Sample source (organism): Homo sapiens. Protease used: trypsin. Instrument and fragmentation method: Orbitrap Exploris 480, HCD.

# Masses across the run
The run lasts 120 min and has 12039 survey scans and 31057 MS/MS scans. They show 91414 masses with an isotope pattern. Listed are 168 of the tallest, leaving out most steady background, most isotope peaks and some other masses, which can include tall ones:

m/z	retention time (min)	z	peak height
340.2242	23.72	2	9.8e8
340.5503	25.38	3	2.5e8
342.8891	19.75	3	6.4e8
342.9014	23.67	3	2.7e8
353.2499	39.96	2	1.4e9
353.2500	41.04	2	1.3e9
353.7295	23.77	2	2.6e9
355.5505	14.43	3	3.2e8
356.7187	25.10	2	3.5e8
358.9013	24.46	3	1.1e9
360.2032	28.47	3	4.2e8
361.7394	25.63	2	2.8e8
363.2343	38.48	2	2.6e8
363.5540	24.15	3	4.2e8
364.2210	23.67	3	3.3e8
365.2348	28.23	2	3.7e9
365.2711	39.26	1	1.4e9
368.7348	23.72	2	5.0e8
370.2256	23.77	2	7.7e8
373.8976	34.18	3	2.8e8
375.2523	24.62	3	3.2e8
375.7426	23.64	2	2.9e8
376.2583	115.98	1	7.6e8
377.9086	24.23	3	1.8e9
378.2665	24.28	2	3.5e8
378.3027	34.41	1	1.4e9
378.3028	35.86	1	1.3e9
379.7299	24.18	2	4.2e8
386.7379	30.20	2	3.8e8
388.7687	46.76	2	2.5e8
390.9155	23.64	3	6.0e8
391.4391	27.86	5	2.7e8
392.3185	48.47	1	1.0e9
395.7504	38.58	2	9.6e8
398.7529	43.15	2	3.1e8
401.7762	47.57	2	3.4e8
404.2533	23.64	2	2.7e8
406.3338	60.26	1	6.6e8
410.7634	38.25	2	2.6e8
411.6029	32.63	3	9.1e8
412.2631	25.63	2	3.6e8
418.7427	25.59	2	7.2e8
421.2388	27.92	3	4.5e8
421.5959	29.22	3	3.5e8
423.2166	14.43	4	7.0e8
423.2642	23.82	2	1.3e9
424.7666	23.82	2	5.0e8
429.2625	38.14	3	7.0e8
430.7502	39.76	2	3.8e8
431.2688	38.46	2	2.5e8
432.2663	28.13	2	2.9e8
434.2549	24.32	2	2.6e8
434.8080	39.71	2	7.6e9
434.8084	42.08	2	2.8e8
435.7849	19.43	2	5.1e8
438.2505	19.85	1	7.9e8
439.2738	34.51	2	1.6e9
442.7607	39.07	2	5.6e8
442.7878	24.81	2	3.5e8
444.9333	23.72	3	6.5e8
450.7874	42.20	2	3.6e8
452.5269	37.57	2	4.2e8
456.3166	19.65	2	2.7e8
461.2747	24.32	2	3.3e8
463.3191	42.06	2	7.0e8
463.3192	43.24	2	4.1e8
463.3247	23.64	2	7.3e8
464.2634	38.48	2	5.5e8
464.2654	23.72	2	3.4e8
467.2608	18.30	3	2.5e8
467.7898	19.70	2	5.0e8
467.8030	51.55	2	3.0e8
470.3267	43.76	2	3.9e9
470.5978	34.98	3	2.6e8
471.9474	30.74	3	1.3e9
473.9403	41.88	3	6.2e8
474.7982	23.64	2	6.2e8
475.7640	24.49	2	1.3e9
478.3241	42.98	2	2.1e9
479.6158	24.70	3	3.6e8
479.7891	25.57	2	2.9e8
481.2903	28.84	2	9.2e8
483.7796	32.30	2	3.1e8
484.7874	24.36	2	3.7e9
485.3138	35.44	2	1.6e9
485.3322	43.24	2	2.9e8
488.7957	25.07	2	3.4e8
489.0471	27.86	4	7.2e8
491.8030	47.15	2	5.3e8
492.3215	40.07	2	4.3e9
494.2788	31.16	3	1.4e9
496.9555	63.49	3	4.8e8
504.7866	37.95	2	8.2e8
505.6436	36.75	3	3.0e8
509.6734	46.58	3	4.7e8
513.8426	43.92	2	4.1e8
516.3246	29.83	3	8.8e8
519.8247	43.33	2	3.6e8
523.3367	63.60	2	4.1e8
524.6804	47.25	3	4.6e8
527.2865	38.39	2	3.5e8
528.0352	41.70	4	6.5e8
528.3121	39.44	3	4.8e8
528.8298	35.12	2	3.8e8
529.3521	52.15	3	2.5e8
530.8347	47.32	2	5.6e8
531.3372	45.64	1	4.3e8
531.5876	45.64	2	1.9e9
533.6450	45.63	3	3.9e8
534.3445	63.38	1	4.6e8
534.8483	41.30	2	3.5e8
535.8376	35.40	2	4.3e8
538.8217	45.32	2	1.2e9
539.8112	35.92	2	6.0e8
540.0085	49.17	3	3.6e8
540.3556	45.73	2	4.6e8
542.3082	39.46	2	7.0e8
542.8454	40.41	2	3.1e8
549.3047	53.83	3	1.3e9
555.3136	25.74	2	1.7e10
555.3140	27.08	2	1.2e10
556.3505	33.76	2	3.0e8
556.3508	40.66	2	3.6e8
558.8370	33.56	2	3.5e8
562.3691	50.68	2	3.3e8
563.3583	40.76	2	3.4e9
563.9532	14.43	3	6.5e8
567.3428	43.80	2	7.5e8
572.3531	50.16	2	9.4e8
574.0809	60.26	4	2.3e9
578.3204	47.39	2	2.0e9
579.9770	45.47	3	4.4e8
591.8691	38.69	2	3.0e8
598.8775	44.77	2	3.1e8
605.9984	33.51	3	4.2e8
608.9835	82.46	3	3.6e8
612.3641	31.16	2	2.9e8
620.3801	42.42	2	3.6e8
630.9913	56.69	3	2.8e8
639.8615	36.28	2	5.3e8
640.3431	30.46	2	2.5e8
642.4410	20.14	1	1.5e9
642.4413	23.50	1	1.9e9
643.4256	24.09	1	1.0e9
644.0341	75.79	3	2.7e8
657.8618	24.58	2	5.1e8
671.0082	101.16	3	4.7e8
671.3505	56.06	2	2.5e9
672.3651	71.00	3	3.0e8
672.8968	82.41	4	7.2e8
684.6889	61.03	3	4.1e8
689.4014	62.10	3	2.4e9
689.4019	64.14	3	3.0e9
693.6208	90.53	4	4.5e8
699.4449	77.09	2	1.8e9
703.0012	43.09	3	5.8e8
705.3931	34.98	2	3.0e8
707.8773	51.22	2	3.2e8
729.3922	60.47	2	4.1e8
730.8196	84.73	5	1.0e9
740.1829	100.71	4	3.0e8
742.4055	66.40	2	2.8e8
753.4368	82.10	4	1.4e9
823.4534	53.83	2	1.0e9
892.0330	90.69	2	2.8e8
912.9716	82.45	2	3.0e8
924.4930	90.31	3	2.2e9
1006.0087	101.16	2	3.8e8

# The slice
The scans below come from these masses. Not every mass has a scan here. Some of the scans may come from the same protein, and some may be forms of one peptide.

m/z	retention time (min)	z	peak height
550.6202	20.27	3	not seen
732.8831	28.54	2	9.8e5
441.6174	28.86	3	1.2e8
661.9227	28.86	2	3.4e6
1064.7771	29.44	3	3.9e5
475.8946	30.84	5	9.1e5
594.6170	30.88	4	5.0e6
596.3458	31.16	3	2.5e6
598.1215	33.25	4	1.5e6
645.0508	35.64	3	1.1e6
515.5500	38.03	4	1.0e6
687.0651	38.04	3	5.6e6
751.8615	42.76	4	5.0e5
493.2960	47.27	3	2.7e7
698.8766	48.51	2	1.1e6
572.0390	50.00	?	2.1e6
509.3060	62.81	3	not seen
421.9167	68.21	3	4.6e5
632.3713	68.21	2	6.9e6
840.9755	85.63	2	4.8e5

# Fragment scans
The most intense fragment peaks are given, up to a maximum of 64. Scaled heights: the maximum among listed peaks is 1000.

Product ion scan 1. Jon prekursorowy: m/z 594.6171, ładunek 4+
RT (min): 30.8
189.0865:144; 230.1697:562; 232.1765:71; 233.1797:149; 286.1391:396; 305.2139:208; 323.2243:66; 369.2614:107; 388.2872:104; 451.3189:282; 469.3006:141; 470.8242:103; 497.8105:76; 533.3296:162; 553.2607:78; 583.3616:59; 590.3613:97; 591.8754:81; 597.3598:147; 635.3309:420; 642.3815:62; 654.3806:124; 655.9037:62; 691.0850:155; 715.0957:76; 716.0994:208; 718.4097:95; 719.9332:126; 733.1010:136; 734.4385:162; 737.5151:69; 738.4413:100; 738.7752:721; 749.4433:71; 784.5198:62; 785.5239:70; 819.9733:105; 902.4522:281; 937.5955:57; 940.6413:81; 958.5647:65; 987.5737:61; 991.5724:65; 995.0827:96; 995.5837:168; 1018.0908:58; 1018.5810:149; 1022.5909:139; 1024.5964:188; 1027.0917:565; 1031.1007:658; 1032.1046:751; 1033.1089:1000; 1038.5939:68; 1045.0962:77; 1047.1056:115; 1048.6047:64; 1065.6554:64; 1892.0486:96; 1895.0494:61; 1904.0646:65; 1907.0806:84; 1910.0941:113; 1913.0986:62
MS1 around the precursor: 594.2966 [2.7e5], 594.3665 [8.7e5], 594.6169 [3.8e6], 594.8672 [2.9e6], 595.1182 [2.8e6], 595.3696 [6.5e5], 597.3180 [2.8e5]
Annotation:
* 451.32 = y1 +K[TMTpro]
* 940.64 = y3 +GK[TMTpro]
* 470.82 = y3(2+)
* 591.88 = y5(2+) +NQ
* 655.90 = y6(2+) +Q
* 719.93 = y8(2+) +GA
* 819.97 = y10(2+) +AE
* 737.52 = b1 +[TMTpro]-K[TMTpro]
* 369.26 = b1(2+)
* 937.60 = b3 +AE
* 469.30 = b3(2+)
* 497.81 = b4(2+) +G
* 1065.66 = b5 +A
* 533.33 = b5(2+)
* 597.36 = b6(2+) +Q
* 654.38 = b7(2+) +N
* 718.41 = b8(2+) +Q
* 642.38 = b10(3+) +GK[TMTpro]
* 583.36 = y5-NH3(2+)
* 590.36 = p-NH3(4+)
* 305.21 = intact tag
Sequence: [TMTpro]-K[TMTpro]AEGAQNQGK[TMTpro]K[TMTpro]
Confidence: 99%
From: Ribosome-binding protein 1 (RRBP1, Q9P2E9)

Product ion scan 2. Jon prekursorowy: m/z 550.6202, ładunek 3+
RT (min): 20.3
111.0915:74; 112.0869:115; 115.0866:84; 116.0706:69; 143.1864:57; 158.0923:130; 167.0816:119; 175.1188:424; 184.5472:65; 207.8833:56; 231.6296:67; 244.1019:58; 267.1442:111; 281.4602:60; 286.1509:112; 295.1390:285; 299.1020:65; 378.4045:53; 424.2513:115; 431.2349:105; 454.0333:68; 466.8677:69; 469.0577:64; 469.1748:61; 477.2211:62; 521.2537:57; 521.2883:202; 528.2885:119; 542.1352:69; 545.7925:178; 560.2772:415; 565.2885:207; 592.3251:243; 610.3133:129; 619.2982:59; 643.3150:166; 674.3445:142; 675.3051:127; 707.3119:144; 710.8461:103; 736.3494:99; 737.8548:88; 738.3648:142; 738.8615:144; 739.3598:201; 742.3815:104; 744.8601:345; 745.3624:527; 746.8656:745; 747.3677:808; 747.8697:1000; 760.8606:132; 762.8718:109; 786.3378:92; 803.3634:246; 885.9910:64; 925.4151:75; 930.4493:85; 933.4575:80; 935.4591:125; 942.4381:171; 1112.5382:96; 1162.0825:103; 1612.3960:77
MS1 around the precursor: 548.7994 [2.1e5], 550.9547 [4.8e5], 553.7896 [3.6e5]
Annotation:
* 175.12 = y1 +R
* 431.23 = y3 +QQ
* 560.28 = y4 +E
* 675.31 = y5 +D
* 803.36 = y6 +Q
* 565.29 = y9(2+) +AVR
* 521.29 = b2 +[TMTpro]-SE
* 592.33 = b3 +A
* 424.25 = b5(2+) +VR
* 545.79 = b7(2+) +QD
* 610.31 = b8(2+) +E
* 674.34 = b9(2+) +Q
* 158.09 = y1-NH3
* 286.15 = y2-NH3
* 786.34 = y6-NH3
* 942.44 = y7-NH3
* 521.25 = y8-NH3(2+)
* 1112.54 = y9-NH3
* 112.09 = R-NH3 immonium
Sequence: [TMTpro]-SEAVRQDEQQR
Confidence: 99%
From: Ribosome-binding protein 1 (RRBP1, Q9P2E9)

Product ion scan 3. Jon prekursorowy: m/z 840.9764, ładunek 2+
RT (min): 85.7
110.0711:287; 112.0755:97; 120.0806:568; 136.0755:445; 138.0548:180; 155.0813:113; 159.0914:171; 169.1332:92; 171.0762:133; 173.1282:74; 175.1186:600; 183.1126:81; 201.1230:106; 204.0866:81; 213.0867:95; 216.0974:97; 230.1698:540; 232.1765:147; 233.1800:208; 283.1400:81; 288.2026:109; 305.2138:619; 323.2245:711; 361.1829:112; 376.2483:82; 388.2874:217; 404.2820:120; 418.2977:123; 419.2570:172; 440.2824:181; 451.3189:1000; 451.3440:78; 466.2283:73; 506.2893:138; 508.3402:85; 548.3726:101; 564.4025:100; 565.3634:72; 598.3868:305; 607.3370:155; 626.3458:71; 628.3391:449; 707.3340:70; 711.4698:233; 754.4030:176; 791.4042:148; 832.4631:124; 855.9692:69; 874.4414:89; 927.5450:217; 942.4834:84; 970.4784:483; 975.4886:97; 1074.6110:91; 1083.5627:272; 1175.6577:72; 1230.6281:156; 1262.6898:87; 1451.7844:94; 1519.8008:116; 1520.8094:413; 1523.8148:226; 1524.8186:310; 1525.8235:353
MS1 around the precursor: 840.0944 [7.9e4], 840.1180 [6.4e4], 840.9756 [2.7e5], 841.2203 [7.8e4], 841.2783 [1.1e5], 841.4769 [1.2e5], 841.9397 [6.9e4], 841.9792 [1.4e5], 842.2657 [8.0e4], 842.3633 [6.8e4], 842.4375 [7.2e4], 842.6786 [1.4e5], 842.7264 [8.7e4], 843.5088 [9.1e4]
Annotation:
* 451.32 = y1 +K[TMTpro]
* 598.39 = y2 +F
* 711.47 = y3 +I
* 927.55 = y5 +SE
* 1074.61 = y6 +F
* 1175.66 = y7 +T
* 1262.69 = y8 +S
* 419.26 = b1 +[TMTpro]-N
* 506.29 = b2 +S
* 607.34 = b3 +T
* 754.40 = b4 +F
* 970.48 = b6 +SE
* 1083.56 = b7 +I
* 1230.63 = b8 +F
* 942.48 = a6
* 832.46 = p-NH3(2+)
* 120.08 = F immonium
* 305.21 = intact tag
Sequence: [TMTpro]-NSTFSEIFK[TMTpro]
Confidence: 99%
From: Transketolase (TKT, P29401)

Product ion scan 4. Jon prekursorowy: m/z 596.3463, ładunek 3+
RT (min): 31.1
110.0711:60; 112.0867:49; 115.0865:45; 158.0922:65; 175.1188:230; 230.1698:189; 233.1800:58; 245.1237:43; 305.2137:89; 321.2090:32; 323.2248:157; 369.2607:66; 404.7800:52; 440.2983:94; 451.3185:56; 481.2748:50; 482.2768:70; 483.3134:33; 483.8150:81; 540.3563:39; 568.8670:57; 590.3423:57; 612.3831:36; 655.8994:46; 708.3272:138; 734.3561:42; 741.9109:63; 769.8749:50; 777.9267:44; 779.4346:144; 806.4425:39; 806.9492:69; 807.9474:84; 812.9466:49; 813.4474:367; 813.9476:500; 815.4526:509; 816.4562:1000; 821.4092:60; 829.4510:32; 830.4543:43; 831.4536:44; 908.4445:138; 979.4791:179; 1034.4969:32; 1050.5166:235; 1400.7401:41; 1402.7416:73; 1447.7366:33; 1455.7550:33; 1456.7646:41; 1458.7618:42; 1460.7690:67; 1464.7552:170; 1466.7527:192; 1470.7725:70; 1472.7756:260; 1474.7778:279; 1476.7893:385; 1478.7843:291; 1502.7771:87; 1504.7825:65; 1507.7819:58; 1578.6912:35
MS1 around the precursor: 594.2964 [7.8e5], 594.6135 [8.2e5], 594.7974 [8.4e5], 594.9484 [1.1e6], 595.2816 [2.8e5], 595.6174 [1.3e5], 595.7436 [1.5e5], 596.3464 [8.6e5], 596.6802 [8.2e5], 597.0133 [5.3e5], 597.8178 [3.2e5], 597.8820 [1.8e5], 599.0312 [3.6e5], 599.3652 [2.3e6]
Annotation:
* 175.12 = y1 +R
* 708.33 = y7
* 821.41 = y8 +L
* 908.44 = y9 +S
* 979.48 = y10 +A
* 1050.52 = y11 +A
* 369.26 = b1(2+) +[TMTpro]-K[TMTpro]
* 404.78 = b2(2+) +A
* 440.30 = b3(2+) +A
* 483.82 = b4(2+) +S
* 540.36 = b5(2+) +L
* 568.87 = b6(2+) +G
* 612.38 = b7(2+) +S
* 655.90 = b8(2+) +S
* 158.09 = y1-NH3
* 245.12 = y2-NH3
* 590.34 = p-H2O(3+)
* 112.09 = R-NH3 immonium
* 305.21 = intact tag
Sequence: [TMTpro]-K[TMTpro]AASLGSSQSSR
Confidence: 99%
From: Isoform 5 of Calpastatin (CAST, P20810-5)

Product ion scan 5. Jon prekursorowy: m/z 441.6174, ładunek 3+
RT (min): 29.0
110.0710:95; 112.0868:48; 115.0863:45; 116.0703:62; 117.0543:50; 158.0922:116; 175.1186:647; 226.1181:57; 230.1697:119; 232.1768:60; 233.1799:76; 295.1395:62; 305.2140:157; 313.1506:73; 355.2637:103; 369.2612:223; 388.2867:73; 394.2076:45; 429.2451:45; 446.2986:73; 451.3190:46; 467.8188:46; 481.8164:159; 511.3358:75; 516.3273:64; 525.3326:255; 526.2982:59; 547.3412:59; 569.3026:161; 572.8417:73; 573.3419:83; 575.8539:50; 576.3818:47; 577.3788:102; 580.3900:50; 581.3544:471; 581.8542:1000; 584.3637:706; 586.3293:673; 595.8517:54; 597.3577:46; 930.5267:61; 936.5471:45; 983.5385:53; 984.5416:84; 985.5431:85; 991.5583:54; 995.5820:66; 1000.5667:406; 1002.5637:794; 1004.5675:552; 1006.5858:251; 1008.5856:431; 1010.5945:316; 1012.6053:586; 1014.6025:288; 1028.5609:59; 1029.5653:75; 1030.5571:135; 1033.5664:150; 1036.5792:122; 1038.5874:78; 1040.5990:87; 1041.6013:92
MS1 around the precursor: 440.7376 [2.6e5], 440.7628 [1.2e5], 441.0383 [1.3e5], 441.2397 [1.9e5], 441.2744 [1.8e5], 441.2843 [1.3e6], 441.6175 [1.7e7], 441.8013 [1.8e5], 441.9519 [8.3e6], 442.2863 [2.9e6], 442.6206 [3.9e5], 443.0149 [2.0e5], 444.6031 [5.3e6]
Annotation:
* 175.12 = y1 +R
* 586.33 = y6
* 369.26 = b1(2+) +[TMTpro]-K[TMTpro]
* 446.30 = b3(2+) +PG
* 481.82 = b4(2+) +A
* 525.33 = b5(2+) +S
* 158.09 = y1-NH3
* 569.30 = y6-NH3
* 516.33 = b5-H2O(2+)
* 226.12 = int(PGA)
* 313.15 = int(PGAS)
* 112.09 = R-NH3 immonium
* 305.21 = intact tag
Sequence: [TMTpro]-K[TMTpro]PGASVR
Confidence: 95%
From: Immunoglobulin epsilon heavy chain (P0DOX4)

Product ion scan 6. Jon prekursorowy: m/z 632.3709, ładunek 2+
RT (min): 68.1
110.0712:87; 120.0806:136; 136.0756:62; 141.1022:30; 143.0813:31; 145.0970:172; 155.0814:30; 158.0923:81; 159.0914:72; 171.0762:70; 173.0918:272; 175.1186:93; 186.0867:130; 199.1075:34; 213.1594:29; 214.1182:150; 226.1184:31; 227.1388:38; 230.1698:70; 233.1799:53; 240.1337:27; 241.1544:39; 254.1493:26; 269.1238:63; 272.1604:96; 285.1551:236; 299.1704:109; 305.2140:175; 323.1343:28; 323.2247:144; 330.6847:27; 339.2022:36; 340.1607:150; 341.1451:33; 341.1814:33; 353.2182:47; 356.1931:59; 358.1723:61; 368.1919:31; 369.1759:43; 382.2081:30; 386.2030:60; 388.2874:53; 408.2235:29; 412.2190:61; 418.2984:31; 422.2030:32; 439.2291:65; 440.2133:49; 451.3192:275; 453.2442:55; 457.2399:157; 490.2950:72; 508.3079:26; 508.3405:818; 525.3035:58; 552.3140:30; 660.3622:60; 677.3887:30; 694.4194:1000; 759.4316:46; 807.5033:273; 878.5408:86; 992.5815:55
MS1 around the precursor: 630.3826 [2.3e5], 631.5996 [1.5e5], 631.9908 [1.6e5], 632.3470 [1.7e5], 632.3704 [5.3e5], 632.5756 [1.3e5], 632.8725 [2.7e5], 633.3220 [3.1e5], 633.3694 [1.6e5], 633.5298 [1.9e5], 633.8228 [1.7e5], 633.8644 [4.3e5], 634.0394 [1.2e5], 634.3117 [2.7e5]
Annotation:
* 451.32 = y1 +K[TMTpro]
* 508.34 = y2 +G
* 694.42 = y3 +W
* 807.50 = y4 +L
* 878.54 = y5 +A
* 992.58 = y6 +N
* 173.09 = b2 +TA
* 272.16 = b3 +V
* 386.20 = b4 +N
* 457.24 = b5 +A
* 677.39 = y3-NH3
* 155.08 = b2-H2O
* 254.15 = b3-H2O
* 368.19 = b4-H2O
* 369.18 = b4-NH3
* 439.23 = b5-H2O
* 440.21 = b5-NH3
* 552.31 = b6-H2O
* 145.10 = a2
* 158.09 = int(NA-CO)
* 186.09 = int(NA)
* 214.12 = int(VN)
* 285.16 = int(AVN)
* 299.17 = int(NAL)
* 356.19 = int(AVNA)
* 159.09 = W immonium
* 305.21 = intact tag
Sequence: TAVNALWGK[TMTpro]
Confidence: 99%
From: Hemoglobin subunit delta (HBD, P02042) (or a close relative)

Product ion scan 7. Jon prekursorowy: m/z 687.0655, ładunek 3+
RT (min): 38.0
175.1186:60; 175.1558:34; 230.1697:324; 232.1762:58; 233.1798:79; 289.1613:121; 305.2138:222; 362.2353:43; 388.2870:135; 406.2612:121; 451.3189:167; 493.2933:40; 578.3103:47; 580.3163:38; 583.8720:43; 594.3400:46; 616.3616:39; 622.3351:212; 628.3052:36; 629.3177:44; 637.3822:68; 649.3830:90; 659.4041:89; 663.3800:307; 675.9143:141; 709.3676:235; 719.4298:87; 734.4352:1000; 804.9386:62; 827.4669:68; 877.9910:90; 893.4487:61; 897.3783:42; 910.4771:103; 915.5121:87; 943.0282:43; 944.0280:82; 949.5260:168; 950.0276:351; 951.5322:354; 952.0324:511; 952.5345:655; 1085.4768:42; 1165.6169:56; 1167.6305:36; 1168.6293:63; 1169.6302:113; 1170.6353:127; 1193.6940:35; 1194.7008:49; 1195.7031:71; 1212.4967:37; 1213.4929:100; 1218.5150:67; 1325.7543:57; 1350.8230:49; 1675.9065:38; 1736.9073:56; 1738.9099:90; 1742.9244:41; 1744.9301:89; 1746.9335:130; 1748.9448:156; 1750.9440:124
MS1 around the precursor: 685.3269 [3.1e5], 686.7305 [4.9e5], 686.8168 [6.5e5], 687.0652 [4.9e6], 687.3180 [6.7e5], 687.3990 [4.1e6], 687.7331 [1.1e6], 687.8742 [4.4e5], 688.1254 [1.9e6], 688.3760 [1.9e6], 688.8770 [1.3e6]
Annotation:
* 451.32 = y1 +K[TMTpro]
* 637.38 = y3 +GE
* 734.44 = y4 +P
* 583.87 = y5(2+) +K[TMTpro]
* 1350.82 = y7 +PS
* 675.91 = y7(2+)
* 719.43 = y8(2+) +S
* 827.47 = y10(2+) +SE
* 406.26 = b1 +[TMTpro]-T
* 493.29 = b2 +S
* 622.34 = b3 +E
* 709.37 = b4 +S
* 893.45 = b6 +PS
* 1325.75 = b7 +K[TMTpro]
* 663.38 = b7(2+)
* 804.94 = b10(2+) +PGE
* 594.34 = a3
* 305.21 = intact tag
Sequence: [TMTpro]-TSESPSK[TMTpro]PGEK[TMTpro]
Confidence: 99%
From: Isoform 5 of Calpastatin (CAST, P20810-5)

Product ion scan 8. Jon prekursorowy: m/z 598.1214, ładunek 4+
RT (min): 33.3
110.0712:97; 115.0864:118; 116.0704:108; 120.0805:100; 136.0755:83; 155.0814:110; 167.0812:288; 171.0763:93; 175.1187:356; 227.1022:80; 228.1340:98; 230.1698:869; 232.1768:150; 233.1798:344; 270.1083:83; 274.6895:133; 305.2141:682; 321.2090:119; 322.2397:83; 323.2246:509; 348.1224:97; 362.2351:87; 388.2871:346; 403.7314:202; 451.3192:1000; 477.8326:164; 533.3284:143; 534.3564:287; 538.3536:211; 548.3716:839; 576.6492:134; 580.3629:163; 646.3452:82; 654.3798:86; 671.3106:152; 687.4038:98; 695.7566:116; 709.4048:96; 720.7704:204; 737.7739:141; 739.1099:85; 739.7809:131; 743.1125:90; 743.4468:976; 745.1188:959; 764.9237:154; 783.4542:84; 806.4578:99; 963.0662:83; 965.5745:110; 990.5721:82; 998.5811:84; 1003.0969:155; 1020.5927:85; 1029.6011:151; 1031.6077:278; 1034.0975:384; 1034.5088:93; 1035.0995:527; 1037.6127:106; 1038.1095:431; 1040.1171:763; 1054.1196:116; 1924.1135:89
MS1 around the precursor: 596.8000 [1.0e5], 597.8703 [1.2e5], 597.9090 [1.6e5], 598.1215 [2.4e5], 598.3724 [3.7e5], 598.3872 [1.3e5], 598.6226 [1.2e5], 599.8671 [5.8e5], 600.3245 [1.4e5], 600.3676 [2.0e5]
Annotation:
* 451.32 = y1 +K[TMTpro]
* 477.83 = y3(2+) +AK[TMTpro]
* 533.33 = b5(2+)
* 654.38 = b7(2+) +QN
* 709.40 = b8-H2O(2+)
* 305.21 = intact tag
Sequence: [TMTpro]-K[TMTpro]AEGAQNQAK[TMTpro]K[TMTpro]
Confidence: 90%
From: Ribosome-binding protein 1 (RRBP1, Q9P2E9)

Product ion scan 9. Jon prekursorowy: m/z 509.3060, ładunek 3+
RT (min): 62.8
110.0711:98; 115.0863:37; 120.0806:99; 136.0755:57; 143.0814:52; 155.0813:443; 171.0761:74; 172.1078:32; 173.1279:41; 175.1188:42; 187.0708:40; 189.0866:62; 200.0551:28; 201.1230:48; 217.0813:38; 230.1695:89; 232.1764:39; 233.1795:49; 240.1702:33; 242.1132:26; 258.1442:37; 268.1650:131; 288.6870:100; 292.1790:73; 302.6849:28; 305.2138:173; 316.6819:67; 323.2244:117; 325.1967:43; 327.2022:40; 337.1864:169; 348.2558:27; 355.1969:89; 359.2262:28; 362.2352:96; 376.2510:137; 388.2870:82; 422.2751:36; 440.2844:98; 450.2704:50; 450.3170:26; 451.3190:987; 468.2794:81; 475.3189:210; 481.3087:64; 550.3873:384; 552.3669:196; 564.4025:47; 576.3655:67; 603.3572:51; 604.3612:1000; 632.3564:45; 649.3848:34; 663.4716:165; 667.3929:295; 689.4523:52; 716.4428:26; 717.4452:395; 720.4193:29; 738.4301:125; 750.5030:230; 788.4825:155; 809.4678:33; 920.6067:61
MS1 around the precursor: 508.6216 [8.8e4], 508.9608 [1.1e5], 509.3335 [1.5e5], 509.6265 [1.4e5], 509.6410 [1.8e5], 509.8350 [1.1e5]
Annotation:
* 451.32 = y1 +K[TMTpro]
* 552.37 = y2 +T
* 667.39 = y3 +N[Deamidated]
* 738.43 = y4 +A
* 809.47 = y5 +A
* 376.25 = b1 +[TMTpro]-A
* 475.32 = b2 +V
* 604.36 = b3 +E
* 717.45 = b4 +L
* 788.48 = b5 +A
* 649.38 = y3-H2O
* 325.20 = y3-H2O(2+)
* 720.42 = y4-H2O
* 348.26 = a1
* 576.37 = a3
* 689.45 = a4
* 115.09 = int(AA-CO)
* 143.08 = int(AA)
* 187.07 = int(AN[Deamidated])
* 189.09 = int(N[Deamidated]T-CO)
* 217.08 = int(N[Deamidated]T)
* 305.21 = intact tag
Sequence: [TMTpro]-AVELAAN[Deamidated]TK[TMTpro]
Confidence: 99%
From: Transketolase (TKT, P29401)

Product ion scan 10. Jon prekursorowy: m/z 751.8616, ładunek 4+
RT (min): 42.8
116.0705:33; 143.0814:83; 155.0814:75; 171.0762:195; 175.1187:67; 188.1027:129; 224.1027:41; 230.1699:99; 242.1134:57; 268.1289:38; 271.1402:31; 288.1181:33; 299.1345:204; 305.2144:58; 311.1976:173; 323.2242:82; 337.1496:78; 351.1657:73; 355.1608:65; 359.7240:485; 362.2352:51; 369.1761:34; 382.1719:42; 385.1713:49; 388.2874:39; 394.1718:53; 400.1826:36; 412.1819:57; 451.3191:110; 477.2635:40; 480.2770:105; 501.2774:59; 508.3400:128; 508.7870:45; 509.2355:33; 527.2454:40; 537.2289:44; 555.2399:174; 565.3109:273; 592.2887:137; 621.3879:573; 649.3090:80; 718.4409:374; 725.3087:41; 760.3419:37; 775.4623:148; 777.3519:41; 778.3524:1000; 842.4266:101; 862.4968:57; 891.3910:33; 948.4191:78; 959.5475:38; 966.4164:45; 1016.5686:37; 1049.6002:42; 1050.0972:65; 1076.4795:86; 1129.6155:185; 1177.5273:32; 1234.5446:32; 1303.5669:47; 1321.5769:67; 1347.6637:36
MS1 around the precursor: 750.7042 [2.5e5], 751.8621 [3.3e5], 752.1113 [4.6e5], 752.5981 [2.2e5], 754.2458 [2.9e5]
Annotation:
* 451.32 = y1 +K[TMTpro]
* 508.34 = y2 +G
* 621.39 = y3 +P[Oxidation]
* 311.20 = y3(2+)
* 718.44 = y4 +P
* 359.72 = y4(2+)
* 775.46 = y5 +G
* 862.50 = y6 +S
* 959.55 = y7 +P
* 480.28 = y7(2+)
* 1016.57 = y8 +G
* 508.79 = y8(2+)
* 1129.62 = y9 +P[Oxidation]
* 565.31 = y9(2+)
* 842.43 = y15(2+)
* 362.24 = b1 +[TMTpro]-G
* 477.26 = b2 +D
* 592.29 = b3 +D
* 649.31 = b4 +G
* 778.35 = b5 +E
* 948.42 = b7 +P[Oxidation]G
* 1076.48 = b8 +Q
* 1177.53 = b9 +T
* 1234.54 = b10 +G
* 1321.58 = b11 +S
* 760.34 = b5-H2O
* 1303.57 = b11-H2O
* 143.08 = int(P[Oxidation]G-CO)
* 155.08 = int(GP)
* 171.08 = int(P[Oxidation]G)
* 224.10 = int(GPS-H2O)
* 242.11 = int(GPS)
* 268.13 = int(P[Oxidation]GP)
* 288.12 = int(TGE)
* 299.13 = int(P[Oxidation]GQ)
* 355.16 = int(SP[Oxidation]GP)
* 369.18 = int(P[Oxidation]GPT)
* 385.17 = int(PTGE)
* 400.18 = int(P[Oxidation]GQT)
* 412.18 = int(P[Oxidation]GPSG)
* 509.24 = int(P[Oxidation]GPSGP)
* 555.24 = int(P[Oxidation]GPTGE)
* 305.21 = intact tag
Sequence: [TMTpro]-GDDGEP[Oxidation]GQTGSP[Oxidation]GPTGEP[Oxidation]GPSGPP[Oxidation]GK[TMTpro]
Confidence: 70%
Other contenders: none of these [30%]
From: Collagen alpha-1(V) chain (COL5A1, P20908), if the peptide is right

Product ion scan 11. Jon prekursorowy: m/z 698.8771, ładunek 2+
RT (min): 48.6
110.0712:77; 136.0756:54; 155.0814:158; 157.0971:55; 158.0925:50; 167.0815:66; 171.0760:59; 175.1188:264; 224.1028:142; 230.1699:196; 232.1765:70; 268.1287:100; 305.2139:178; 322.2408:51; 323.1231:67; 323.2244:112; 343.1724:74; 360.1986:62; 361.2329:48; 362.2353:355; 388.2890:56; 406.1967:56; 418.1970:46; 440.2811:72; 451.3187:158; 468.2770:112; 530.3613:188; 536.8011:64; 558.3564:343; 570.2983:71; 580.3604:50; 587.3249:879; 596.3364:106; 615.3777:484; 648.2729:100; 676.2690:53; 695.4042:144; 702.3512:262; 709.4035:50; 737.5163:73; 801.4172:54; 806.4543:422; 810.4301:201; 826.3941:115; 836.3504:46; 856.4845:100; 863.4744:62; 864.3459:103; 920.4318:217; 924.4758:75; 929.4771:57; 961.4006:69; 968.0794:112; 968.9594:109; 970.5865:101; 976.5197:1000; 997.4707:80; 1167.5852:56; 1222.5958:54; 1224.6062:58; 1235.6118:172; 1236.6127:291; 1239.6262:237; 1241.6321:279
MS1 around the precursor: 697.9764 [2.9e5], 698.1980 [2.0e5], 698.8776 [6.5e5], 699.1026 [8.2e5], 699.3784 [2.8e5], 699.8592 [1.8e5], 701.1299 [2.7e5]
Annotation:
* 175.12 = y1 +R
* 360.20 = y3 +GQ
* 587.32 = y5 +NL
* 702.35 = y6 +N[Deamidated]
* 801.42 = y7 +V
* 929.48 = y8 +Q
* 468.28 = b1 +[TMTpro]-Y
* 596.34 = b2 +Q
* 695.40 = b3 +V
* 810.43 = b4 +N[Deamidated]
* 924.48 = b5 +N
* 158.09 = y1-NH3
* 343.17 = y3-NH3
* 570.30 = y5-NH3
* 440.28 = a1
* 136.08 = Y immonium
* 305.21 = intact tag
Sequence: [TMTpro]-YQVN[Deamidated]NLGQR
Confidence: 99%
From: Integrin alpha-X (ITGAX, P20702)

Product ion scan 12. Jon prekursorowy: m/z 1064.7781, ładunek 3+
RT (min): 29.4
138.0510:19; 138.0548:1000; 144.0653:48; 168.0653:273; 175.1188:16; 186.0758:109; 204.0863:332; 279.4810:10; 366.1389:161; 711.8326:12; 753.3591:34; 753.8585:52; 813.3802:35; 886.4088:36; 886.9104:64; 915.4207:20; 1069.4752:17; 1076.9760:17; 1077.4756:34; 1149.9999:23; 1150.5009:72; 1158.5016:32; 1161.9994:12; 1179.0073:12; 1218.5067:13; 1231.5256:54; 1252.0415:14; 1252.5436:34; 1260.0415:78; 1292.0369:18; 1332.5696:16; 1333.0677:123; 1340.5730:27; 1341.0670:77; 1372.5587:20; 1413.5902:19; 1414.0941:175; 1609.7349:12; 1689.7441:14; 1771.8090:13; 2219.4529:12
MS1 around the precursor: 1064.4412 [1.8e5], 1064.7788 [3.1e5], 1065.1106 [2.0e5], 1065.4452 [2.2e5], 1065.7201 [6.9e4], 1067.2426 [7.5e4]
Annotation: -
Sequence: none found

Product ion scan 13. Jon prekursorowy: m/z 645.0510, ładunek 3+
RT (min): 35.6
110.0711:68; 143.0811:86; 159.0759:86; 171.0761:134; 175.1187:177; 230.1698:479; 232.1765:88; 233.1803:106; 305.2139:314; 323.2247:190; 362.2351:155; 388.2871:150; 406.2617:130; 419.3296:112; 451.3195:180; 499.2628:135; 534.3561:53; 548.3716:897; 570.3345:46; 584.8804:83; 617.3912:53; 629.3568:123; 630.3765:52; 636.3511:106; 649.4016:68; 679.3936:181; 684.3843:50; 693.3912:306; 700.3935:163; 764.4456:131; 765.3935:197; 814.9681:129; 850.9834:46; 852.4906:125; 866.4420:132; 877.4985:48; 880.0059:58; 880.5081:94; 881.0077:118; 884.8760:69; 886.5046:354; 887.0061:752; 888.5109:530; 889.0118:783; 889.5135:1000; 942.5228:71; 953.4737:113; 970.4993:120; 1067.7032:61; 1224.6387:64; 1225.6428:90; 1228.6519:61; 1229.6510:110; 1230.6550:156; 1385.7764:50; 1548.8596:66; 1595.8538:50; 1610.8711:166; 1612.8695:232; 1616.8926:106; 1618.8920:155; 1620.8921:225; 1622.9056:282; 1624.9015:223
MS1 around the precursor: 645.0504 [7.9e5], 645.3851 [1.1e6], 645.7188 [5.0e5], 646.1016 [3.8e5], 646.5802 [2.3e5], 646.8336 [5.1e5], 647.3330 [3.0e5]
Annotation:
* 451.32 = y1 +K[TMTpro]
* 548.37 = y2 +P
* 1067.70 = y4 +SK[TMTpro]
* 534.36 = y4(2+)
* 584.88 = y5(2+) +T
* 649.40 = y6(2+) +E
* 764.45 = y8(2+) +TE
* 406.26 = b1 +[TMTpro]-T
* 636.35 = b3 +TE
* 765.39 = b4 +E
* 866.44 = b5 +T
* 953.47 = b6 +S
* 1385.78 = b7 +K[TMTpro]
* 693.39 = b7(2+)
* 684.38 = b7-H2O(2+)
* 617.39 = int(SK[TMTpro]P)
* 305.21 = intact tag
Sequence: [TMTpro]-TTEETSK[TMTpro]PK[TMTpro]
Confidence: 99%
From: Isoform 5 of Calpastatin (CAST, P20810-5) (or a close relative)

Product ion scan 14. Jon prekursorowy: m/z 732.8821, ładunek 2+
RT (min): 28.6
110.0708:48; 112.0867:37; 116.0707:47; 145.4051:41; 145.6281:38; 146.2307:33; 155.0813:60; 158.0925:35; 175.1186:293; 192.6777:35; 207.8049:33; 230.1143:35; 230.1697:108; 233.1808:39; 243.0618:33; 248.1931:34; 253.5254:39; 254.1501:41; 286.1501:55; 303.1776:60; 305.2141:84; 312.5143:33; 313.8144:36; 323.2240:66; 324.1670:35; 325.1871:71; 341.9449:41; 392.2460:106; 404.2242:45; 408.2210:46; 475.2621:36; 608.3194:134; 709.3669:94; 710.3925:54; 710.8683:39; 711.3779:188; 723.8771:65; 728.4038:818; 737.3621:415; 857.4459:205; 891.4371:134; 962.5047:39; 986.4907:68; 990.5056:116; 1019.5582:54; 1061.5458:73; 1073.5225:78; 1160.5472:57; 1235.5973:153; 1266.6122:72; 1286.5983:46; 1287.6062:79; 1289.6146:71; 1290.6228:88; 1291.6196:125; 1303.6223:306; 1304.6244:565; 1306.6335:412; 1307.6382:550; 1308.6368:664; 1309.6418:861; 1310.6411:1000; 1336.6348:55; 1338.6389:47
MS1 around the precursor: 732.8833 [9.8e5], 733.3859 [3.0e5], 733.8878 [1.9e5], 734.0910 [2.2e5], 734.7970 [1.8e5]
Annotation:
* 175.12 = y1 +R
* 303.18 = y2 +Q
* 404.22 = y3 +T
* 475.26 = y4 +A
* 728.40 = y7 +PGV
* 857.45 = y8 +E
* 986.49 = y9 +E
* 1073.52 = y10 +S
* 392.25 = b1 +[TMTpro]-S
* 608.32 = b3 +SE
* 737.36 = b4 +E
* 891.44 = b6 +PG
* 990.51 = b7 +V
* 1061.55 = b8 +A
* 158.09 = y1-NH3
* 286.15 = y2-NH3
* 710.39 = y7-H2O
* 711.38 = y7-NH3
* 709.37 = a4
* 962.50 = a7
* 723.88 = p-H2O(2+)
* 254.15 = int(PGV)
* 325.19 = int(PGVA)
* 112.09 = R-NH3 immonium
* 305.21 = intact tag
Sequence: [TMTpro]-SSEEPGVATQR
Confidence: 99%
From: Pleckstrin homology-like domain family B member 1 (PHLDB1, Q86UU1)

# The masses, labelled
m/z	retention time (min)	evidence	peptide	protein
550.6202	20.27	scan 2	[TMTpro]-SEAVRQDEQQR	RRBP1
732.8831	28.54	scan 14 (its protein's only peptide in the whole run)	[TMTpro]-SSEEPGVATQR	PHLDB1 (rests on one peptide)
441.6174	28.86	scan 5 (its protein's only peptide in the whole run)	[TMTpro]-K[TMTpro]PGASVR	Immunoglobulin epsilon heavy chain (P0DOX4) (rests on one peptide)
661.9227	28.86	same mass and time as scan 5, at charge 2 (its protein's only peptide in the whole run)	[TMTpro]-K[TMTpro]PGASVR	Immunoglobulin epsilon heavy chain (P0DOX4) (rests on one peptide)
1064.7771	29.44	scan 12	no label	-
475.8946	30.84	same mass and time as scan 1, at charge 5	[TMTpro]-K[TMTpro]AEGAQNQGK[TMTpro]K[TMTpro]	RRBP1
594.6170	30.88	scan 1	[TMTpro]-K[TMTpro]AEGAQNQGK[TMTpro]K[TMTpro]	RRBP1
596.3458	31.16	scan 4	[TMTpro]-K[TMTpro]AASLGSSQSSR	CAST
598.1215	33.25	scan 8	[TMTpro]-K[TMTpro]AEGAQNQAK[TMTpro]K[TMTpro]	RRBP1
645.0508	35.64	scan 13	[TMTpro]-TTEETSK[TMTpro]PK[TMTpro]	CAST (or a close relative)
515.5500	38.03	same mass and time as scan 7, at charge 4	[TMTpro]-TSESPSK[TMTpro]PGEK[TMTpro]	CAST
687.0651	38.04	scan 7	[TMTpro]-TSESPSK[TMTpro]PGEK[TMTpro]	CAST
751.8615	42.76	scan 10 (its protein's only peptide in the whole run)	[TMTpro]-GDDGEP[Oxidation]GQTGSP[Oxidation]GPTGEP[Oxidation]GPSGPP[Oxidation]GK[TMTpro] (uncertain)	COL5A1, if the peptide is right (rests on one peptide)
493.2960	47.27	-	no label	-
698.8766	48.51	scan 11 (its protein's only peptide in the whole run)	[TMTpro]-YQVN[Deamidated]NLGQR	ITGAX (rests on one peptide)
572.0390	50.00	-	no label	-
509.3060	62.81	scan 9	[TMTpro]-AVELAAN[Deamidated]TK[TMTpro]	TKT
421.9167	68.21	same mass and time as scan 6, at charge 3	TAVNALWGK[TMTpro]	HBD (or a close relative)
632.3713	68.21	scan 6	TAVNALWGK[TMTpro]	HBD (or a close relative)
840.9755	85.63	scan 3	[TMTpro]-NSTFSEIFK[TMTpro]	TKT

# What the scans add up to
- Scans 1, 2 and 8: 3 peptides of Ribosome-binding protein 1 (RRBP1, Q9P2E9). These scans cover residues 261-271, 291-301 and 842-852 of its 1410 residues.
- Scans 3 and 9: 2 peptides of Transketolase (TKT, P29401). These scans cover residues 344-352 and 457-465 of its 623 residues.
- Scans 4, 7 and 13: 3 peptides of Isoform 5 of Calpastatin (CAST, P20810-5). These scans cover residues 31-41, 48-59 and 746-754 of its 756 residues. 1 of the peptides could also come from a close relative.